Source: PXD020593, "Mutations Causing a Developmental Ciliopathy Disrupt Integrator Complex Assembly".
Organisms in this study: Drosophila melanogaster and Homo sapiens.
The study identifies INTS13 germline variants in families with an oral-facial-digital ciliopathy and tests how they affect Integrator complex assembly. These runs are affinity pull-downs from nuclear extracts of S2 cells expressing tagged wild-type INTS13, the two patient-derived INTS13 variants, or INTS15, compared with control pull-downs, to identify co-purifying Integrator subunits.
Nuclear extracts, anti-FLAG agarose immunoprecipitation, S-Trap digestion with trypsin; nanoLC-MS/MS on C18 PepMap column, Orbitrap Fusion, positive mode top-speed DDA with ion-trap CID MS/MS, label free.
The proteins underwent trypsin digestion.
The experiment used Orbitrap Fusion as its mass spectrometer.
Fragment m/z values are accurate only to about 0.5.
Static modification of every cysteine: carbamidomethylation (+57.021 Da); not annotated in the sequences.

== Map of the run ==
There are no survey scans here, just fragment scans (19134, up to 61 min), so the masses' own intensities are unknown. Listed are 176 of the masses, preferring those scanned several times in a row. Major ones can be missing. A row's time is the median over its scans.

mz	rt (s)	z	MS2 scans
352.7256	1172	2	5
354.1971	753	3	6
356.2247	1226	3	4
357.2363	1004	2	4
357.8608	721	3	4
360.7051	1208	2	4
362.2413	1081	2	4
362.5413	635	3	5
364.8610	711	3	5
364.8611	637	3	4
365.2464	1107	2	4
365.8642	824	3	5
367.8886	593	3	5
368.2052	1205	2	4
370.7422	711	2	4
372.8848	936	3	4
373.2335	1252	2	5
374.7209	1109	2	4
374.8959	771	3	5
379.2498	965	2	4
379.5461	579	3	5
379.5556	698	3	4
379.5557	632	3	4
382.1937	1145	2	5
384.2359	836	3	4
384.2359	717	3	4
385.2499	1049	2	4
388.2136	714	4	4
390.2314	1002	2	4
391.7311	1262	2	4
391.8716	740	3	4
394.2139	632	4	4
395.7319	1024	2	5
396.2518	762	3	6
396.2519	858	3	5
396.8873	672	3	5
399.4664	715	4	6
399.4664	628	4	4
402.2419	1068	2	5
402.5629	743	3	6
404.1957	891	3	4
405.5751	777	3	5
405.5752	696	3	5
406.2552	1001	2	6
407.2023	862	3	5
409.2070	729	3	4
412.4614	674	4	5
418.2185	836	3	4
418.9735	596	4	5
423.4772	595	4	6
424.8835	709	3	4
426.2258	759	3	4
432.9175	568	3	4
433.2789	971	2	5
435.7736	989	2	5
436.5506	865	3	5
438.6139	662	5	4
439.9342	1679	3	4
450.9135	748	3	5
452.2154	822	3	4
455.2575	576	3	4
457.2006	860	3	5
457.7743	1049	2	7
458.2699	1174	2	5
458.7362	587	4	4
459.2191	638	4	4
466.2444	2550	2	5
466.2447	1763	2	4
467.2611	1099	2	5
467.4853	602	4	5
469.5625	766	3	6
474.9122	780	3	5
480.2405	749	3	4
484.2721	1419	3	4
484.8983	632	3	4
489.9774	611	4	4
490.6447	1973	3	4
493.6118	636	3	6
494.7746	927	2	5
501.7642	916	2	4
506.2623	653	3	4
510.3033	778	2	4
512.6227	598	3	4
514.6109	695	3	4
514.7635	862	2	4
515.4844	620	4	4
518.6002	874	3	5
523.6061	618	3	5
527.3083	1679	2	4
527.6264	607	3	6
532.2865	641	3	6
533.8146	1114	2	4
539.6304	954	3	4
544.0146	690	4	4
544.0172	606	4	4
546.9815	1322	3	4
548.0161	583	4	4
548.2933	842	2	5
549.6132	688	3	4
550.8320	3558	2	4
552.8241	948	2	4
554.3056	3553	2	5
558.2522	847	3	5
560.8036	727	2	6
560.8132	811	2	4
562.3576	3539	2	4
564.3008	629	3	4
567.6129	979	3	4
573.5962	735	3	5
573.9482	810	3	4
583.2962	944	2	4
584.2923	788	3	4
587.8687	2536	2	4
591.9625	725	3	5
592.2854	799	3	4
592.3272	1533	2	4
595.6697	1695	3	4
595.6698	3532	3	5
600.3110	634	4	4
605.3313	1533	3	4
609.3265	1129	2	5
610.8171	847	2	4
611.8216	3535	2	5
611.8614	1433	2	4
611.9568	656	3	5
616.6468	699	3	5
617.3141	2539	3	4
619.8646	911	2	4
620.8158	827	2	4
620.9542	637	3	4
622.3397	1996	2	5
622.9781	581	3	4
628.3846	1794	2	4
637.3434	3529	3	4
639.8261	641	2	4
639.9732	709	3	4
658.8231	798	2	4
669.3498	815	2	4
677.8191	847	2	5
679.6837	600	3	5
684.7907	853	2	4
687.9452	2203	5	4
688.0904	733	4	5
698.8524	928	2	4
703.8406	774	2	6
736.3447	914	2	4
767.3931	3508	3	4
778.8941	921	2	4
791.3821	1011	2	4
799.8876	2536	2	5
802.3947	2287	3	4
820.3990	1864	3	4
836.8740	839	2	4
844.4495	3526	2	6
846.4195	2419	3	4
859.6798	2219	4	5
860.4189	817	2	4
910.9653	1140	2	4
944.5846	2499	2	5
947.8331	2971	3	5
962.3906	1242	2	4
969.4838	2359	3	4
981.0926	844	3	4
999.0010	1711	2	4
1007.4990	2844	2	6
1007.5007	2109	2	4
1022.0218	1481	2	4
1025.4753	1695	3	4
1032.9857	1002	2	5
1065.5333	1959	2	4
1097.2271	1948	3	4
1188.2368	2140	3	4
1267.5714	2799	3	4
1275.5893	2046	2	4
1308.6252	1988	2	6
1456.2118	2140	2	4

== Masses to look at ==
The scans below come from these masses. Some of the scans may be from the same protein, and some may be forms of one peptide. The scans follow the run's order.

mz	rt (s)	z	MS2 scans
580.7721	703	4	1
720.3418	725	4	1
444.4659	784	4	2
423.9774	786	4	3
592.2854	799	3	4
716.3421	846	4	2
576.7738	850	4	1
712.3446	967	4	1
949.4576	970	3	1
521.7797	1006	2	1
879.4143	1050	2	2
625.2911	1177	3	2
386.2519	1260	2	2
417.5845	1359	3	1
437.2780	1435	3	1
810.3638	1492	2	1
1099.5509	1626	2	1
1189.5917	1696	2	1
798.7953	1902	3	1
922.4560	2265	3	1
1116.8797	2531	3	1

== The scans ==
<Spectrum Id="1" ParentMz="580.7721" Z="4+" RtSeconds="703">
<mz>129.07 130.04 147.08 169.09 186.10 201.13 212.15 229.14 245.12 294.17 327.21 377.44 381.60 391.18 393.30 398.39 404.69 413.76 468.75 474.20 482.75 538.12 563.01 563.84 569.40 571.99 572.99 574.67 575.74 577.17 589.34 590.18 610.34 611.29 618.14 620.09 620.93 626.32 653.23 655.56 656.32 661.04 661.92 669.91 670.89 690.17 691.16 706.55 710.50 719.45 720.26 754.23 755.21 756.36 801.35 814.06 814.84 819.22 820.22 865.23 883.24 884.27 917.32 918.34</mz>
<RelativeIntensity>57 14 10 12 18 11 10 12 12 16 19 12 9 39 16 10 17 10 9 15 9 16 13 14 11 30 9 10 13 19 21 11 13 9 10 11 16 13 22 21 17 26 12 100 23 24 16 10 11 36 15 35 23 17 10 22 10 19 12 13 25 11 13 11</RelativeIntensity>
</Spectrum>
Fragment ions: 147.08 [y1], 294.17 [y2], 391.18 [y3], 538.12 [y4], 653.23 [y5], 327.21 [y5^2], 754.23 [y6], 883.24 [y7], 186.10 [b2], 917.32 [b8], 571.99 [b10^2], 669.91 [b12^2], 719.45 [b13^2], 129.07 [y1-H2O], 169.09 [b2-NH3], 710.50 [b13-H2O^2], 884.27 [y7 13C]
Putative peptide: ANTKDEEEKPPVVETDM[+15.9949]PM[+15.9949]K
Posterior probability: 99%
Source protein: Integrator complex subunit 4 (IntS4, Q9W3E1)

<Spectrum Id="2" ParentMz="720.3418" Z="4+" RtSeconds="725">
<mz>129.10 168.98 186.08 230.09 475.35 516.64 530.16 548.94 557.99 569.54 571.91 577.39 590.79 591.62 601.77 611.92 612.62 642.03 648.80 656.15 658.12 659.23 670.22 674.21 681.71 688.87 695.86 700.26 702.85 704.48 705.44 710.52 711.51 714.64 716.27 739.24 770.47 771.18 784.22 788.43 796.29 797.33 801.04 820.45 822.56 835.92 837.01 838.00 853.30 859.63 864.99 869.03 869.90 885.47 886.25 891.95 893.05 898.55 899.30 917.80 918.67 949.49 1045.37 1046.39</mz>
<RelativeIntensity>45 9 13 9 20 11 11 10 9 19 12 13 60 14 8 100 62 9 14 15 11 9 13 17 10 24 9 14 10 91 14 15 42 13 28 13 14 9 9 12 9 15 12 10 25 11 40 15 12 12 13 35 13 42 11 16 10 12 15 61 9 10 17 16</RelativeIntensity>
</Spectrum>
Against scan 1, this peptide measures about 558.28 Da heavier. The peaks in common include scan 1's b2 and b10^2. Shifted by that mass: scan 1's y3 to 949.49 (y8 here).
Fragment ions: 577.39 [y5], 949.49 [y8], 548.94 [y9^2], 820.45 [y14^2], 869.03 [y15^2], 917.80 [y16^2], 611.92 [y16^3], 864.99 [y22^3], 186.08 [b2], 530.16 [b5], 788.43 [b7], 1045.37 [b9], 571.91 [b10^2], 891.95 [b16^2], 168.98 [b2-NH3], 899.30 [b8-H2O], 710.52 [b13-H2O^2], 475.35 [y8^2 or y12-H2O^3], 771.18 [y13^2 or b7-NH3]
Putative peptide: ANTKDEEEKPPVVETDM[+15.9949]PM[+15.9949]KESVSR
Posterior probability: 99%
Source protein: Integrator complex subunit 4 (IntS4, Q9W3E1)

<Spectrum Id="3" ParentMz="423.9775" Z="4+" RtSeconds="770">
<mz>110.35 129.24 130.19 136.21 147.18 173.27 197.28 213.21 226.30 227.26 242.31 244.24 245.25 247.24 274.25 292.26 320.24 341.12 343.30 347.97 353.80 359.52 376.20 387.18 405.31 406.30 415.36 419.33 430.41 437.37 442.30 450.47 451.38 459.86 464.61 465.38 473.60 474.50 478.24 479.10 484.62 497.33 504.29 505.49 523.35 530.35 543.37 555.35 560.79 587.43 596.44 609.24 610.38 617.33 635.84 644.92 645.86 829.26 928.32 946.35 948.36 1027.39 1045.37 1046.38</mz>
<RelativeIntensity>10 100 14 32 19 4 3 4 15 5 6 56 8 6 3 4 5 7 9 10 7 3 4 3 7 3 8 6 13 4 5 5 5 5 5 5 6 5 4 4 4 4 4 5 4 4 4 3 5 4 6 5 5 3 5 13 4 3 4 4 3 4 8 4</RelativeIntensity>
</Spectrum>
Fragment ions: 147.18 [y1], 244.24 [y2], 343.30 [y3], 543.37 [y5], 596.44 [y10^2], 644.92 [y11^2], 430.41 [y11^3], 242.31 [b2], 405.31 [b3], 129.24 [y1-H2O], 226.30 [y2-H2O], 136.21 [immonium Y]
Putative peptide: IKYPDQHMHTVVPK
Posterior probability: 99%
Source protein: Integrator complex subunit 4 (IntS4, Q9W3E1)

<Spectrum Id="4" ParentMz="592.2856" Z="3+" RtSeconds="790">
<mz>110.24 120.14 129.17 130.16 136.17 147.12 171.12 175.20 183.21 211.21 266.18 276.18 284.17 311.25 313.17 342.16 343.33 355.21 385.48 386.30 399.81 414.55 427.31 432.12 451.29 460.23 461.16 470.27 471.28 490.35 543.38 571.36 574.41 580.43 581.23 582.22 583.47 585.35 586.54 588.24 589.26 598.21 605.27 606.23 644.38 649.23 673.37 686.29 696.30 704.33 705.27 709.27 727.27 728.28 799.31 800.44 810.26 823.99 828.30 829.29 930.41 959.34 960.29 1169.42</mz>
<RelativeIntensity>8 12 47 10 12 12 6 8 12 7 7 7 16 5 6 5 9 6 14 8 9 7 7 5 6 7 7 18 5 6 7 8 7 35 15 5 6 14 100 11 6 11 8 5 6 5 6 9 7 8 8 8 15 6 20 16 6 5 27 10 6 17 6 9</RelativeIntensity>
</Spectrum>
Fragment ions: 147.12 [y1], 284.17 [y2], 470.27 [y4], 598.21 [y5], 727.27 [y6], 828.30 [y7], 414.55 [y7^2], 959.34 [y8], 1169.42 [y10], 585.35 [y10^2], 649.23 [y11^2], 823.99 [y14^2], 606.23 [b5], 129.17 [y1-H2O], 266.18 [y2-H2O], 709.27 [y6-H2O], 810.26 [y7-H2O], 461.16 [b4-NH3], 588.24 [b5-H2O], 686.29 [b6-NH3], 799.31 [b7-NH3], 399.81 [b7-H2O^2], 930.41 [b8-NH3], 580.43 [b10-H2O^2], 644.38 [b11-H2O^2], 586.54 [precursor-H2O^3], 120.14 [immonium F], 471.28 [y4 13C], 728.28 [y6 13C], 829.29 [y7 13C], 960.29 [y8 13C]
Putative peptide: QSDFKPIMTEQGEHK
Posterior probability: 99%
Source protein: Integrator complex subunit 4 (IntS4, Q9W3E1)

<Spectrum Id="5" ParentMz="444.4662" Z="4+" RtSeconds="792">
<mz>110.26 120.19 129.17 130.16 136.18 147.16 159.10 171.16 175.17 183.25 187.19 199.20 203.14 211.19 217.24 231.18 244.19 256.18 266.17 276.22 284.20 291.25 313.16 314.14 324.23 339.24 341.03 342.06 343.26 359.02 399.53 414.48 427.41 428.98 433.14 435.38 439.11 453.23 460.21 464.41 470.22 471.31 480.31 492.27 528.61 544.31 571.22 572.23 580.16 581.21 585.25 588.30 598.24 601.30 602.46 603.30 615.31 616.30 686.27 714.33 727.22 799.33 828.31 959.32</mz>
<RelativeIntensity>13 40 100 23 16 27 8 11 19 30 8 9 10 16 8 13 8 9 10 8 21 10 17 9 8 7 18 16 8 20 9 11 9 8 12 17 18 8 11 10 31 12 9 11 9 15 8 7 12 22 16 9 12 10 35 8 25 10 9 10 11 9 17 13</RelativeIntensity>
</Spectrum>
The same neutral mass as scan 4, in a different charge state and at about the same time. The peaks in common include scan 4's y1, y2, y4, y5, y6, y7, y8 and y10^2.
Fragment ions: 147.16 [y1], 284.20 [y2], 470.22 [y4], 598.24 [y5], 727.22 [y6], 828.31 [y7], 959.32 [y8], 480.31 [y8^2], 585.25 [y10^2], 129.17 [y1-H2O], 266.17 [y2-H2O], 453.23 [y4-NH3], 313.16 [b3-H2O], 460.21 [b4-H2O], 588.30 [b5-H2O], 686.27 [b6-NH3], 110.26 [immonium H], 120.19 [immonium F], 471.31 [y4 13C]
Putative peptide: QSDFKPIMTEQGEHK
Posterior probability: 99%
Source protein: Integrator complex subunit 4 (IntS4, Q9W3E1)

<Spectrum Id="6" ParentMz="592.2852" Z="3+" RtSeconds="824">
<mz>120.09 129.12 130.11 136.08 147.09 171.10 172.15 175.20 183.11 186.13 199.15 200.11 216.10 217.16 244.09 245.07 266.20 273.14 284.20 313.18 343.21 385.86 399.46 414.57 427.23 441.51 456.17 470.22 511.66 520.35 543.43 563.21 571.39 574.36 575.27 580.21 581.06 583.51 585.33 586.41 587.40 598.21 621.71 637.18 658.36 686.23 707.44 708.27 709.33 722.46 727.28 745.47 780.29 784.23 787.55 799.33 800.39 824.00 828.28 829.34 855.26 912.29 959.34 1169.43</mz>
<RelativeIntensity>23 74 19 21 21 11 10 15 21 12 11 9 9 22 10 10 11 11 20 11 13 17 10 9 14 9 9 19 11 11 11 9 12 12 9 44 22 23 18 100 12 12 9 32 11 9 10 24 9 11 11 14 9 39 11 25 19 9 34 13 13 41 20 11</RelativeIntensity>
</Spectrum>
The same precursor as scan 4. Recurring here: scan 4's y4, y5, y6, y7, y7^2, y8, y10^2 and y14^2.
Fragment ions: 147.09 [y1], 284.20 [y2], 470.22 [y4], 598.21 [y5], 727.28 [y6], 828.28 [y7], 414.57 [y7^2], 959.34 [y8], 585.33 [y10^2], 780.29 [y13^2], 824.00 [y14^2], 216.10 [b2], 129.12 [y1-H2O], 580.21 [b10-H2O^2 or y5-H2O], 586.41 [precursor-H2O^3], 120.09 [immonium F], 829.34 [y7 13C]
Putative peptide: QSDFKPIMTEQGEHK
Posterior probability: 99%
Source protein: Integrator complex subunit 4 (IntS4, Q9W3E1)

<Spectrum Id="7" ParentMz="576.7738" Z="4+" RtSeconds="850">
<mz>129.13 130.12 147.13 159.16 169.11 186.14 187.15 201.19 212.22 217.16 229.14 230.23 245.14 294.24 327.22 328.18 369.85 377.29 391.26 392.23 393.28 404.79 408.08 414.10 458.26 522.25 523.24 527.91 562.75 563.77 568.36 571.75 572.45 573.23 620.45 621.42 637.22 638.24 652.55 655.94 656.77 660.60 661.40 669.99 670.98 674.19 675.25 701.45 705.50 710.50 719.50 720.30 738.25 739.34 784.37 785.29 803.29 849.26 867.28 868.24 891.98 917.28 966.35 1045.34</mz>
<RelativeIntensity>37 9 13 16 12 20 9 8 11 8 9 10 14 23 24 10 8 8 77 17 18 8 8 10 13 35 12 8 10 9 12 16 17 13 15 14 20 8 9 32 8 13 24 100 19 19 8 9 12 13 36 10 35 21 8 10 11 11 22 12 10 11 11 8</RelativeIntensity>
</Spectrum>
Relative to scan 1, this peptide measures about 15.99 Da lighter. The peaks in common include that scan's b2, b8, b10^2, b12^2, b13^2, y1, y2 and y3. Moved by the same mass: that scan's y4 to 522.25, y5 to 637.22, y6 to 738.25, y7 to 867.28.
Fragment ions: 147.13 [y1], 294.24 [y2], 391.26 [y3], 522.25 [y4], 637.22 [y5], 738.25 [y6], 369.85 [y6^2], 867.28 [y7], 966.35 [y8], 186.14 [b2], 917.28 [b8], 1045.34 [b9], 571.75 [b10^2], 620.45 [b11^2], 669.99 [b12^2], 719.50 [b13^2], 784.37 [b14^2], 891.98 [b16^2], 129.13 [y1-H2O], 849.26 [y7-H2O], 169.11 [b2-NH3], 710.50 [b13-H2O^2], 392.23 [y3 13C], 523.24 [y4 13C], 638.24 [y5 13C], 739.34 [y6 13C], 868.24 [y7 13C]
Putative peptide: ANTKDEEEKPPVVETDMPM[+15.9949]K
Posterior probability: 98%
Source protein: Integrator complex subunit 4 (IntS4, Q9W3E1)

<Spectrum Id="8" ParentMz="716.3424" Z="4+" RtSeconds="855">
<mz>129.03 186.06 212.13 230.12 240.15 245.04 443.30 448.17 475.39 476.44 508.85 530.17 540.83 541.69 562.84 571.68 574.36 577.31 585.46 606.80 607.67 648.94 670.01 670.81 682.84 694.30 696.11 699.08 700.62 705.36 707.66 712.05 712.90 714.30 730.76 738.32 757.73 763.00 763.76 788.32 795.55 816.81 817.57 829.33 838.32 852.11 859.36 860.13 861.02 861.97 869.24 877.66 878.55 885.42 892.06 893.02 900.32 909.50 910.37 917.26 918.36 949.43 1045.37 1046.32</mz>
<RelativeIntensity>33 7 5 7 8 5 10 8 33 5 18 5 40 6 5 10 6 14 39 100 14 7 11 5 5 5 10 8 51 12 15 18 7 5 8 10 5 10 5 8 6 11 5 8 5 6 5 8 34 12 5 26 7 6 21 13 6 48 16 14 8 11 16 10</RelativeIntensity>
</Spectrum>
Against scan 2, the neutral mass is about 16.00 Da lighter. The peaks in common include scan 2's b2, b5, b7, b9, b10^2, b16^2, y5 and y8. Shifted by that mass, divided by the ion's charge: scan 2's y9^2 to 540.83, y15^2 to 861.02, y16^2 to 909.50, y16^3 to 606.80.
Fragment ions: 448.17 [y4], 577.31 [y5], 705.36 [y6], 949.43 [y8], 475.39 [y8^2], 540.83 [y9^2], 508.85 [y13^3], 861.02 [y15^2], 909.50 [y16^2], 606.80 [y16^3], 816.81 [y21^3], 186.06 [b2], 530.17 [b5], 788.32 [b7], 917.26 [b8], 1045.37 [b9], 571.68 [b10^2], 670.01 [b12^2], 892.06 [b16^2], 245.04 [y2-NH3], 763.00 [y13^2 or b20^3], 712.05 [precursor-H2O^4], 918.36 [b8 13C], 1046.32 [b9 13C]
Putative peptide: ANTKDEEEKPPVVETDMPM[+15.9949]KESVSR
Posterior probability: 98%
Source protein: Integrator complex subunit 4 (IntS4, Q9W3E1)

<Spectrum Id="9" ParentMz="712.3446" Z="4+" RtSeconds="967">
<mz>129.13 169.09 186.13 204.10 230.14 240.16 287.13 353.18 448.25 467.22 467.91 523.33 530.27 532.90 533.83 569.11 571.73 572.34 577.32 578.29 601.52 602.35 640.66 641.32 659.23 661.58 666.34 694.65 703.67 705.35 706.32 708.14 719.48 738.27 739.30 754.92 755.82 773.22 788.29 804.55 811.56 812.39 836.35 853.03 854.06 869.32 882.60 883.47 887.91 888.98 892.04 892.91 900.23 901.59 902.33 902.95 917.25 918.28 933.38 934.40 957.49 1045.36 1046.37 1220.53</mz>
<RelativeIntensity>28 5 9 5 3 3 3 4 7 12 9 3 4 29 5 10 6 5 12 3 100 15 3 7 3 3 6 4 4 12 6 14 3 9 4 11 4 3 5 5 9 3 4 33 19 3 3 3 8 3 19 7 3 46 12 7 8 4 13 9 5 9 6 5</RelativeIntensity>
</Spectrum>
Compared with scan 8, this peptide measures about 15.99 Da lighter. Recurring here: scan 8's b7, b8, b9, b10^2, b16^2, y4, y5 and y6. Moved by the same mass, divided by the ion's charge: scan 8's y8 to 933.38, y8^2 to 467.22, y9^2 to 532.90, y15^2 to 853.03, y16^2 to 901.59.
Fragment ions: 448.25 [y4], 577.32 [y5], 705.35 [y6], 353.18 [y6^2], 836.35 [y7], 933.38 [y8], 467.22 [y8^2], 532.90 [y9^2], 754.92 [y13^2], 804.55 [y14^2], 853.03 [y15^2], 569.11 [y15^3], 901.59 [y16^2], 601.52 [y16^3], 811.56 [y21^3], 887.91 [y23^3], 186.13 [b2], 287.13 [b3], 530.27 [b5], 659.23 [b6], 788.29 [b7], 917.25 [b8], 1045.36 [b9], 571.73 [b10^2], 719.48 [b13^2], 892.04 [b16^2], 957.49 [b17^2], 169.09 [b2-NH3], 900.23 [b8-NH3], 708.14 [precursor-H2O^4], 578.29 [y5 13C], 706.32 [y6 13C], 918.28 [b8 13C], 934.40 [y8 13C]
Putative peptide: ANTKDEEEKPPVVETDMPMKESVSR
Posterior probability: 99%
Source protein: Integrator complex subunit 4 (IntS4, Q9W3E1)

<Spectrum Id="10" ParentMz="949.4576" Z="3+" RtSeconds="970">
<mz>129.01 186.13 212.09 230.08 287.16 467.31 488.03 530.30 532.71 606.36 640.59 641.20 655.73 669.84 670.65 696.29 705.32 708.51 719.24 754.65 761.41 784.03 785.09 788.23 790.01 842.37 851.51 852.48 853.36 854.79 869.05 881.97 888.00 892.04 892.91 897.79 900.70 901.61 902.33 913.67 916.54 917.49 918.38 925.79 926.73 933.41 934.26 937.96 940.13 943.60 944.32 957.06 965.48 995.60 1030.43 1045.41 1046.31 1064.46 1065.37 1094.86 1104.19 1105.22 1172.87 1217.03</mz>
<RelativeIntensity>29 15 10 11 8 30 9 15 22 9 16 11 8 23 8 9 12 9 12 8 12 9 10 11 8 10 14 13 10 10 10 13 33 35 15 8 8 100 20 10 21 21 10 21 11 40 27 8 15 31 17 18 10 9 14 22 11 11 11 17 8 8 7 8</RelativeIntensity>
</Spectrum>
The same neutral mass as scan 9, in a different charge state and at about the same time. The peaks in common include scan 9's b5, b7, b9, b16^2, y8, y8^2, y16^2 and y23^3.
Fragment ions: 933.41 [y8], 467.31 [y8^2], 1064.46 [y9], 901.61 [y16^2], 965.48 [y17^2], 1030.43 [y18^2], 1094.86 [y19^2], 1217.03 [y21^2], 888.00 [y23^3], 186.13 [b2], 287.16 [b3], 530.30 [b5], 788.23 [b7], 1045.41 [b9], 669.84 [b12^2], 784.03 [b14^2], 892.04 [b16^2], 916.54 [y8-NH3], 705.32 [y6 or y12^2], 943.60 [precursor-H2O^3], 934.26 [y8 13C], 1046.31 [b9 13C]
Putative peptide: ANTKDEEEKPPVVETDMPMKESVSR
Posterior probability: 99%
Source protein: Integrator complex subunit 4 (IntS4, Q9W3E1)

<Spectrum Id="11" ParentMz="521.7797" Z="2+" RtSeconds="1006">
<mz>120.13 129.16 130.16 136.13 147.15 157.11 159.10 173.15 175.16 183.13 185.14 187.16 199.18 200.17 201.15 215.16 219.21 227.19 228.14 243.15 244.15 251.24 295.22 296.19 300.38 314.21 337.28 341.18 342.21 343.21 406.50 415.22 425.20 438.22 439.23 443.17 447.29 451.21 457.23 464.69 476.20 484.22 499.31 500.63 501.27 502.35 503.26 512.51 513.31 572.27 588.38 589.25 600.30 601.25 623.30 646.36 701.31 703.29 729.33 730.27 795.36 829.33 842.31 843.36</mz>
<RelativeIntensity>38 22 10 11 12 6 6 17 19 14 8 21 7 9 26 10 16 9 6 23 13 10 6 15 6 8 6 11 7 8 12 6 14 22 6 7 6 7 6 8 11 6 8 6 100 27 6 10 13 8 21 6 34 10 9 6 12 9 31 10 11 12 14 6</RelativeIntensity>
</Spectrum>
Fragment ions: 175.16 [y1], 501.27 [y5], 251.24 [y5^2], 600.30 [y6], 729.33 [y7], 842.31 [y8], 457.23 [y9^2], 201.15 [b2], 314.21 [b3], 443.17 [b4], 157.11 [y1-H2O], 484.22 [y5-NH3], 183.13 [b2-H2O], 296.19 [b3-H2O], 425.20 [b4-H2O], 173.15 [a2], 415.22 [a4], 502.35 [y5 13C], 601.25 [y6 13C], 730.27 [y7 13C], 843.36 [y8 13C]
Putative peptide: EALEVPSAAR
Posterior probability: 99%
Source protein: SD09427p (U4-U6-60K, Q9VVI0)

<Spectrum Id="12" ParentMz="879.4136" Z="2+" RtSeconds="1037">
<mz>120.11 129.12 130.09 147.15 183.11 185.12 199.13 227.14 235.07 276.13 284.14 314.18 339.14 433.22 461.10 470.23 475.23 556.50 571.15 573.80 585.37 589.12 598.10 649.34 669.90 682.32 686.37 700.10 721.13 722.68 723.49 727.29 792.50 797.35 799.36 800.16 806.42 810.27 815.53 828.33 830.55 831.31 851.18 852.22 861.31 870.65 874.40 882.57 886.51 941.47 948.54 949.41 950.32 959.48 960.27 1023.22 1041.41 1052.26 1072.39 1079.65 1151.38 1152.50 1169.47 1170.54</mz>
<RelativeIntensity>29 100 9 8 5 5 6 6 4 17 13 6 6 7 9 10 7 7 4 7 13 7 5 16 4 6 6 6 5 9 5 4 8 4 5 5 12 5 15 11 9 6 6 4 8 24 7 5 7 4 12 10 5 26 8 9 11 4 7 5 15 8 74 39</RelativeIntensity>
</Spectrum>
Relative to scan 6, the neutral mass is about 17.02 Da lighter. Recurring here: scan 6's y1, y2, y4, y6, y7, y8 and y10^2. Moved by the same mass: that scan's b2 to 199.13.
Fragment ions: 147.15 [y1], 284.14 [y2], 470.23 [y4], 727.29 [y6], 828.33 [y7], 959.48 [y8], 1072.39 [y9], 1169.47 [y10], 585.37 [y10^2], 649.34 [y11^2], 722.68 [y12^2], 199.13 [b2], 314.18 [b3], 461.10 [b4], 589.12 [b5], 686.37 [b6], 799.36 [b7], 806.42 [b14^2], 129.12 [y1-H2O], 810.27 [y7-H2O], 941.47 [y8-H2O], 571.15 [b5-H2O], 433.22 [a4], 870.65 [precursor-H2O^2], 120.11 [immonium F], 1170.54 [y10 13C]
Putative peptide: [-17.0265]-QSDFKPIMTEQGEHK
Posterior probability: 99%
Source protein: Integrator complex subunit 4 (IntS4, Q9W3E1)

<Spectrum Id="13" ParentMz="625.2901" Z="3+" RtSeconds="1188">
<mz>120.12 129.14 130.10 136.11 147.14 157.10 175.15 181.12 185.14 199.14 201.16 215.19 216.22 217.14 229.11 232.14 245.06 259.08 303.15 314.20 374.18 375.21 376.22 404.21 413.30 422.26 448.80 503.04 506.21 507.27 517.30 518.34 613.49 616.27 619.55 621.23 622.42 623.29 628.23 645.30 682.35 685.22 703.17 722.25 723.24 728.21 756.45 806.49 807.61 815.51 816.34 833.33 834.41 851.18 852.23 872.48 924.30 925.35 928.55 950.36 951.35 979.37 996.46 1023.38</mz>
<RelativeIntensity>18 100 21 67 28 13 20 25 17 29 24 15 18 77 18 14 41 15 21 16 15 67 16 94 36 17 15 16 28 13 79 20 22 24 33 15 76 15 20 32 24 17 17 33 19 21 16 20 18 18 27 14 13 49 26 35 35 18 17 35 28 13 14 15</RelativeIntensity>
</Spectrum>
Fragment ions: 147.14 [y1], 375.21 [y3], 506.21 [y4], 621.23 [y5], 722.25 [y6], 851.18 [y7], 950.36 [y8], 622.42 [y11^2], 815.51 [y14^2], 245.06 [b2], 374.18 [b3], 503.04 [b4], 728.21 [b6], 413.30 [b7^2], 924.30 [b8], 1023.38 [b9], 685.22 [b12^2], 129.14 [y1-H2O], 833.33 [y7-H2O], 217.14 [a2], 619.55 [precursor-H2O^3], 376.22 [y3 13C], 723.24 [y6 13C], 852.23 [y7 13C], 925.35 [b8 13C]
Putative peptide: DEEEKPPVVETDMPMK
Posterior probability: 99%
Source protein: Integrator complex subunit 4 (IntS4, Q9W3E1)

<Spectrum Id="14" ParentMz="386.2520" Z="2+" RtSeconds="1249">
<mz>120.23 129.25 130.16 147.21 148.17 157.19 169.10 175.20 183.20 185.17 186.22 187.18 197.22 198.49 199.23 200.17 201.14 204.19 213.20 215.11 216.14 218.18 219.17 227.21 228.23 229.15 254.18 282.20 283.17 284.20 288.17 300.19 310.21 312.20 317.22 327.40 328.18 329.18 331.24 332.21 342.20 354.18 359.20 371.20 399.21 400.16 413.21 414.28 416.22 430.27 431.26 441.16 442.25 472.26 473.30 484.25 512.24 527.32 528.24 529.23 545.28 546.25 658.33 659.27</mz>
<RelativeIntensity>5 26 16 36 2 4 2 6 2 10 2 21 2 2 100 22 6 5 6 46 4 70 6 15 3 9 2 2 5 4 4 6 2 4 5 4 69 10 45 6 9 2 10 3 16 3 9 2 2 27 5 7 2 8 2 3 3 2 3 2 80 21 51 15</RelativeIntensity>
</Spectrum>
Fragment ions: 147.21 [y1], 218.18 [y2], 331.24 [y3], 430.27 [y4], 545.28 [y5], 658.33 [y6], 227.21 [b2], 342.20 [b3], 527.32 [y5-H2O], 199.23 [a2], 413.21 [y4-NH3 or a4], 431.26 [y4 13C], 546.25 [y5 13C], 659.27 [y6 13C]
Putative peptide: LLDVLAK
Posterior probability: 99%
Source protein: Integrator complex subunit 4 (IntS4, Q9W3E1) (or a close relative)

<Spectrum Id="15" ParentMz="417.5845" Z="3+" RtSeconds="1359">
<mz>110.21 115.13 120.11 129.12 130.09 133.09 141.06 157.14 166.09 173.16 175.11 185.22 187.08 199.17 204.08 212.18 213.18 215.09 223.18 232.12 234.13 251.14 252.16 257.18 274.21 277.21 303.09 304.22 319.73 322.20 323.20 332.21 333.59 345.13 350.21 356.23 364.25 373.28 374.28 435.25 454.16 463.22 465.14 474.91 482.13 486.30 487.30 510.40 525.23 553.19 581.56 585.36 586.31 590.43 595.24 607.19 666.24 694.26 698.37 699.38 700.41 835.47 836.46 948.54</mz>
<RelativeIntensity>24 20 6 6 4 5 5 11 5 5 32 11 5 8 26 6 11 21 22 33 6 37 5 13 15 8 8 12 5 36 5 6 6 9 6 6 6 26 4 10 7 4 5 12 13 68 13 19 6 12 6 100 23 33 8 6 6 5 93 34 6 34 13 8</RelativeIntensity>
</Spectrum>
Fragment ions: 175.11 [y1], 274.21 [y2], 373.28 [y3], 187.08 [y3^2], 486.30 [y4], 585.36 [y5], 698.37 [y6], 835.47 [y7], 948.54 [y8], 474.91 [y8^2], 510.40 [y9^2], 590.43 [y10^2], 232.12 [b2], 303.09 [b3], 553.19 [b5], 277.21 [b5^2], 666.24 [b6], 333.59 [b6^2], 157.14 [y1-H2O], 257.18 [y2-NH3], 356.23 [y3-NH3], 204.08 [a2], 487.30 [y4 13C], 586.31 [y5 13C], 699.38 [y6 13C], 836.46 [y7 13C]
Putative peptide: ACALHLVLVVR
Posterior probability: 99%
Source protein: Integrator complex subunit 4 (IntS4, Q9W3E1)

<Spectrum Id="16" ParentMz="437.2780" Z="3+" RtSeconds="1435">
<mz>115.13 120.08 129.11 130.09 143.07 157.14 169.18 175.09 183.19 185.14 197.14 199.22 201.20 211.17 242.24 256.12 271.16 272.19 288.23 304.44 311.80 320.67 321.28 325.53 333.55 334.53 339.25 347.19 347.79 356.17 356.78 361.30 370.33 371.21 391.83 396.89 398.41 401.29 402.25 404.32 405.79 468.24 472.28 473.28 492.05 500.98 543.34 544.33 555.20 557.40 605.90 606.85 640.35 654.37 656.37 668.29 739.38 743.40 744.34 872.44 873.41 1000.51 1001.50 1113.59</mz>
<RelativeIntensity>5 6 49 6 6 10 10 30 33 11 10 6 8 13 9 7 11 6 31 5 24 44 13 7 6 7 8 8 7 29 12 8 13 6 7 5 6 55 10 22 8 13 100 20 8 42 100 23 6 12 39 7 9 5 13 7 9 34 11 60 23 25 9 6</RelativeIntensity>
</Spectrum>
Fragment ions: 175.09 [y1], 288.23 [y2], 401.29 [y3], 201.20 [y3^2], 472.28 [y4], 543.34 [y5], 656.37 [y6], 743.40 [y7], 872.44 [y8], 1000.51 [y9], 500.98 [y9^2], 1113.59 [y10], 557.40 [y10^2], 605.90 [y11^2], 404.32 [y11^3], 197.14 [b2], 654.37 [b6], 157.14 [y1-H2O], 271.16 [y2-NH3], 169.18 [a2], 402.25 [y3 13C], 473.28 [y4 13C], 544.33 [y5 13C], 744.34 [y7 13C], 873.41 [y8 13C], 1001.50 [y9 13C]
Putative peptide: VPLKESLAALIR
Posterior probability: 99%
Source protein: Integrator complex subunit 4 (IntS4, Q9W3E1)

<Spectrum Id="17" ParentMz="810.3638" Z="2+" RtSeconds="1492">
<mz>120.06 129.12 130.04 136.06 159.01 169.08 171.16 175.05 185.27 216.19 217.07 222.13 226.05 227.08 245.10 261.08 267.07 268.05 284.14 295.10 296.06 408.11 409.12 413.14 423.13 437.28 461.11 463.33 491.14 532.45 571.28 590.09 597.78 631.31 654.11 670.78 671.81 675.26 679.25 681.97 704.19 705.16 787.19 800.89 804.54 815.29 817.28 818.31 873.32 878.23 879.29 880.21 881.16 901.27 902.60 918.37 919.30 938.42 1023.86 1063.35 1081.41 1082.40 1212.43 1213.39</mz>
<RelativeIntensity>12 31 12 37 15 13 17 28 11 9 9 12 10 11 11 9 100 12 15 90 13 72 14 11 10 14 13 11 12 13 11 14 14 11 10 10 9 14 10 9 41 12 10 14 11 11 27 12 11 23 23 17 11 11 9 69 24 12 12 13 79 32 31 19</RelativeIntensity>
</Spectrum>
Fragment ions: 175.05 [y1], 461.11 [y4], 590.09 [y5], 704.19 [y6], 817.28 [y7], 918.37 [y8], 1081.41 [y9], 1212.43 [y10], 295.10 [b2], 408.11 [b3], 267.07 [a2], 136.06 [immonium Y], 705.16 [y6 13C], 818.31 [y7 13C], 919.30 [y8 13C], 1082.40 [y9 13C], 1213.39 [y10 13C]
Putative peptide: MYLMYTINENGDR
Posterior probability: 99%
Source protein: H/ACA ribonucleoprotein complex subunit 3 (Nop10, Q9V5P6)

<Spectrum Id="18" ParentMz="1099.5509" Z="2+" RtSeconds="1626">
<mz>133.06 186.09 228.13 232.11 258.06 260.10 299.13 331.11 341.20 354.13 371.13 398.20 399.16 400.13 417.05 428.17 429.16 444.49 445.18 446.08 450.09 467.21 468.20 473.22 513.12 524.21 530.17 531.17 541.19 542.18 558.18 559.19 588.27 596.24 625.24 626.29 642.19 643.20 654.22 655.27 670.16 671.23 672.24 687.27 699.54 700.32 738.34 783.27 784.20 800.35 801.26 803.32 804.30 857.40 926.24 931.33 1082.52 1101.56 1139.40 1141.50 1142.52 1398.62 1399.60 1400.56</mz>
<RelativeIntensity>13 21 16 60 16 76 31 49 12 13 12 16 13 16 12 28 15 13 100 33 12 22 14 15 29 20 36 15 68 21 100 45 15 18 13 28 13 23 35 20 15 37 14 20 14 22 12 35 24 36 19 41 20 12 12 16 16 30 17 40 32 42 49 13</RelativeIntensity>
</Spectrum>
Fragment ions: 260.10 [y2], 473.22 [y4], 588.27 [y5], 803.32 [y7], 931.33 [y8], 1141.50 [y10], 1398.62 [y12], 700.32 [y12^2], 331.11 [b3], 445.18 [b4], 558.18 [b5], 671.23 [b6], 800.35 [b7], 341.20 [y3-H2O], 428.17 [b4-NH3], 541.19 [b5-NH3], 654.22 [b6-NH3], 783.27 [b7-NH3], 133.06 [a1], 232.11 [a2], 417.05 [a4], 530.17 [a5], 643.20 [a6], 446.08 [b4 13C], 542.18 [b5-NH3 13C], 559.19 [b5 13C], 655.27 [b6-NH3 13C], 672.24 [b6 13C], 801.26 [b7 13C], 804.30 [y7 13C], 1142.52 [y10 13C]
Putative peptide: CVANILEPCPLQSQDNVIK
Posterior probability: 99%
Source protein: Integrator complex subunit 4 (IntS4, Q9W3E1)

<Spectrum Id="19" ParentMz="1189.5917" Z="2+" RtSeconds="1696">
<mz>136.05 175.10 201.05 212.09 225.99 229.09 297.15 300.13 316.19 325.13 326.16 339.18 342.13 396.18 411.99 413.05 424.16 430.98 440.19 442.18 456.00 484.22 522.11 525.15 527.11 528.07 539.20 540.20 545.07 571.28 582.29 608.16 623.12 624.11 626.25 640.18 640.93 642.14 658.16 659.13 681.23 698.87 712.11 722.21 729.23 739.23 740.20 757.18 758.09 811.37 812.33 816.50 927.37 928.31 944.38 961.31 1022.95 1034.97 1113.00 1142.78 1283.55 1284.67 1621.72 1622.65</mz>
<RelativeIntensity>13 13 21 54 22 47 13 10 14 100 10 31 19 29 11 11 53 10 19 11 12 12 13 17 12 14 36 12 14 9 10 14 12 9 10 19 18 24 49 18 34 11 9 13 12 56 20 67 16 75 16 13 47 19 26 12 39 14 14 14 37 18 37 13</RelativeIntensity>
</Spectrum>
Fragment ions: 175.10 [y1], 484.22 [y4], 571.28 [y5], 642.14 [y6], 729.23 [y7], 944.38 [y10], 1283.55 [y13], 698.87 [y14^2], 1621.72 [y16], 811.37 [y16^2], 1022.95 [y20^2], 430.98 [b4], 545.07 [b5], 658.16 [b6], 757.18 [b7], 396.18 [y3-NH3], 927.37 [y10-NH3], 527.11 [b5-H2O], 528.07 [b5-NH3], 640.18 [b6-H2O], 739.23 [b7-H2O], 413.05 [b4-H2O or y3], 659.13 [b6 13C], 758.09 [b7 13C], 928.31 [y10-NH3 13C], 1284.67 [y13 13C], 1622.65 [y16 13C]
Putative peptide: DSMPNLVPQLPIEGASSASATHR
Posterior probability: 99%
Source protein: Integrator complex subunit 4 (IntS4, Q9W3E1)

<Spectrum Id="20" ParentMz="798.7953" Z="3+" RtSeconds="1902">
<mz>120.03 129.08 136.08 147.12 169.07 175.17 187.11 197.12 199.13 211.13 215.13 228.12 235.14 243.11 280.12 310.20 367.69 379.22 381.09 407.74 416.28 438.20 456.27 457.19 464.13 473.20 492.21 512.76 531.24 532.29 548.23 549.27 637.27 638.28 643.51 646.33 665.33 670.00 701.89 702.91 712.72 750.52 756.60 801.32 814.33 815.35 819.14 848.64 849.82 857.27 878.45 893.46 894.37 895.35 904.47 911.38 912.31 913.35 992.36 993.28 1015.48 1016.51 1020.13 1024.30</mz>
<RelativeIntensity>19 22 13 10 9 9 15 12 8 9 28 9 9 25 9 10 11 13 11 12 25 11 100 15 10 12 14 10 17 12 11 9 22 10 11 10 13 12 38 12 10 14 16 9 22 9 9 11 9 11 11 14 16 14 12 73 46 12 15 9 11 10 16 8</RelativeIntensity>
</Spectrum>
Fragment ions: 175.17 [y1], 416.28 [y3], 531.24 [y4], 646.33 [y5], 814.33 [y7], 407.74 [y7^2], 911.38 [y8], 456.27 [y8^2], 512.76 [y9^2], 701.89 [y13^2], 801.32 [y15^2], 1020.13 [y19^2], 243.11 [b2], 665.33 [b6], 894.37 [y8-NH3], 904.47 [b8-NH3], 215.13 [a2], 548.23 [b5-H2O or y10^2], 893.46 [a8 or y8-H2O], 815.35 [y7 13C], 912.31 [y8 13C]
Putative peptide: EILPLVQQAPPLALPPAN[+0.9840]DKIR
Posterior probability: 95%
Source protein: Integrator complex subunit 4 (IntS4, Q9W3E1)

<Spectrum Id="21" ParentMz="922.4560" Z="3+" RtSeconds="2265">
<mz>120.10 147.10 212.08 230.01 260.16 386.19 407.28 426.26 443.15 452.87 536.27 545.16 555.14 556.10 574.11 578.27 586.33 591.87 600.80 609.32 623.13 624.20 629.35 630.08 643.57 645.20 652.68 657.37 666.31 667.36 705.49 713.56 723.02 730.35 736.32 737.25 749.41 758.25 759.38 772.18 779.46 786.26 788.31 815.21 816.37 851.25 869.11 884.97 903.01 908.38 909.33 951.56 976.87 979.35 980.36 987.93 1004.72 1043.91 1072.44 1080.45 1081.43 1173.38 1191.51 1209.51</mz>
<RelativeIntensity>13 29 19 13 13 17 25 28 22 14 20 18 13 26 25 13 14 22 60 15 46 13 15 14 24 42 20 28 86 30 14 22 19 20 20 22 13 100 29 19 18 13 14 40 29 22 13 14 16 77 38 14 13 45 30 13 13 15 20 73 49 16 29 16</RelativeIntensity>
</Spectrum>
Fragment ions: 147.10 [y1], 260.16 [y2], 407.28 [y3], 536.27 [y4], 623.13 [y5], 736.32 [y6], 851.25 [y7], 426.26 [y7^2], 908.38 [y8], 979.35 [y9], 1080.45 [y10], 1004.72 [y18^2], 574.11 [b5], 645.20 [b6], 758.25 [b7], 815.21 [b8], 600.80 [b11^2], 666.31 [b12^2], 723.02 [b13^2], 779.46 [b14^2], 1191.51 [y11-NH3], 556.10 [b5-H2O], 657.37 [b12-H2O^2], 884.97 [b16-H2O^2], 1072.44 [b10 or b20^2], 120.10 [immonium F], 624.20 [y5 13C], 759.38 [b7 13C], 909.33 [y8 13C], 980.36 [y9 13C], 1081.43 [y10 13C]
Putative peptide: DRSQSALGPCQMLLQTAGDISEFIK
Posterior probability: 99%
Source protein: Integrator complex subunit 4 (IntS4, Q9W3E1)

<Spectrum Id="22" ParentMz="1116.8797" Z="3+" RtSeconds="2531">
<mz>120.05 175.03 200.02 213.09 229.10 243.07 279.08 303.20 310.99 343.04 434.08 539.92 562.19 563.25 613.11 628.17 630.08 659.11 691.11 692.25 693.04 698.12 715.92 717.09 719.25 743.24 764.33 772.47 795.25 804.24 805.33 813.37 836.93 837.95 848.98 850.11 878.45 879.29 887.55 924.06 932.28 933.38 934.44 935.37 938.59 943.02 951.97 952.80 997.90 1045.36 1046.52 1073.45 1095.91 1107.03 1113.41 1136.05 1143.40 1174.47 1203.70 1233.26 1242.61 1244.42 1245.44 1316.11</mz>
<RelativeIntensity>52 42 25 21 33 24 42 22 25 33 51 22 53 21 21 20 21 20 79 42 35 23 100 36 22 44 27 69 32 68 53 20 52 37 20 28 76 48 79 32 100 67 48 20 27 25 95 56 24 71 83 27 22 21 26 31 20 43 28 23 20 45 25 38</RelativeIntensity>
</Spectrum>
Fragment ions: 175.03 [y1], 434.08 [y3], 562.19 [y4], 691.11 [y5], 804.24 [y6], 932.28 [y7], 1045.36 [y8], 1244.42 [y10], 772.47 [b15^2], 836.93 [b16^2], 887.55 [b17^2], 743.24 [b8-H2O], 878.45 [b17-H2O^2], 951.97 [b18-H2O^2], 1143.40 [b22-H2O^2], 120.05 [immonium F], 563.25 [y4 13C], 692.25 [y5 13C], 933.38 [y7 13C], 1245.44 [y10 13C]
Putative peptide: LGSIDAGM[+15.9949]YGTSNFLETFLAAQIQIEQMQR
Posterior probability: 90%
Source protein: Integrator complex subunit 4 (IntS4, Q9W3E1)

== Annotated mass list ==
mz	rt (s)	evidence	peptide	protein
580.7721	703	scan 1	ANTKDEEEKPPVVETDM[+15.9949]PM[+15.9949]K	IntS4
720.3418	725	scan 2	ANTKDEEEKPPVVETDM[+15.9949]PM[+15.9949]KESVSR	IntS4
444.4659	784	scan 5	QSDFKPIMTEQGEHK	IntS4
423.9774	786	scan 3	IKYPDQHMHTVVPK	IntS4
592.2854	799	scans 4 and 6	QSDFKPIMTEQGEHK	IntS4
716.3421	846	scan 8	ANTKDEEEKPPVVETDMPM[+15.9949]KESVSR	IntS4
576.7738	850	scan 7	ANTKDEEEKPPVVETDMPM[+15.9949]K	IntS4
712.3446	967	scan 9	ANTKDEEEKPPVVETDMPMKESVSR	IntS4
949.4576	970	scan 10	ANTKDEEEKPPVVETDMPMKESVSR	IntS4
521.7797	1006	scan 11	EALEVPSAAR	U4-U6-60K
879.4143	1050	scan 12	[-17.0265]-QSDFKPIMTEQGEHK	IntS4
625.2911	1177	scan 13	DEEEKPPVVETDMPMK	IntS4
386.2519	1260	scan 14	LLDVLAK	IntS4 (or a close relative)
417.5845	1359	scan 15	ACALHLVLVVR	IntS4
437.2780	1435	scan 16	VPLKESLAALIR	IntS4
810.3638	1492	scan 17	MYLMYTINENGDR	Nop10
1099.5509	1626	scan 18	CVANILEPCPLQSQDNVIK	IntS4
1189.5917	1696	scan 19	DSMPNLVPQLPIEGASSASATHR	IntS4
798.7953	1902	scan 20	EILPLVQQAPPLALPPAN[+0.9840]DKIR	IntS4
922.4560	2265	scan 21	DRSQSALGPCQMLLQTAGDISEFIK	IntS4
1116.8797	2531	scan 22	LGSIDAGM[+15.9949]YGTSNFLETFLAAQIQIEQMQR	IntS4

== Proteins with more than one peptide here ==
- Scans 1, 2, 3, 4, 5, 6, 7, 8, 9, 10, 12, 13, 14, 15, 16, 18, 19, 20, 21 and 22: 13 peptides of Integrator complex subunit 4 (IntS4, Q9W3E1). These scans cover residues 546-552, 635-657, 703-732, 741-752, 779-839, 868-889, 891-909 and 939-967 of its 1022 residues. 1 of the peptides could also come from a close relative.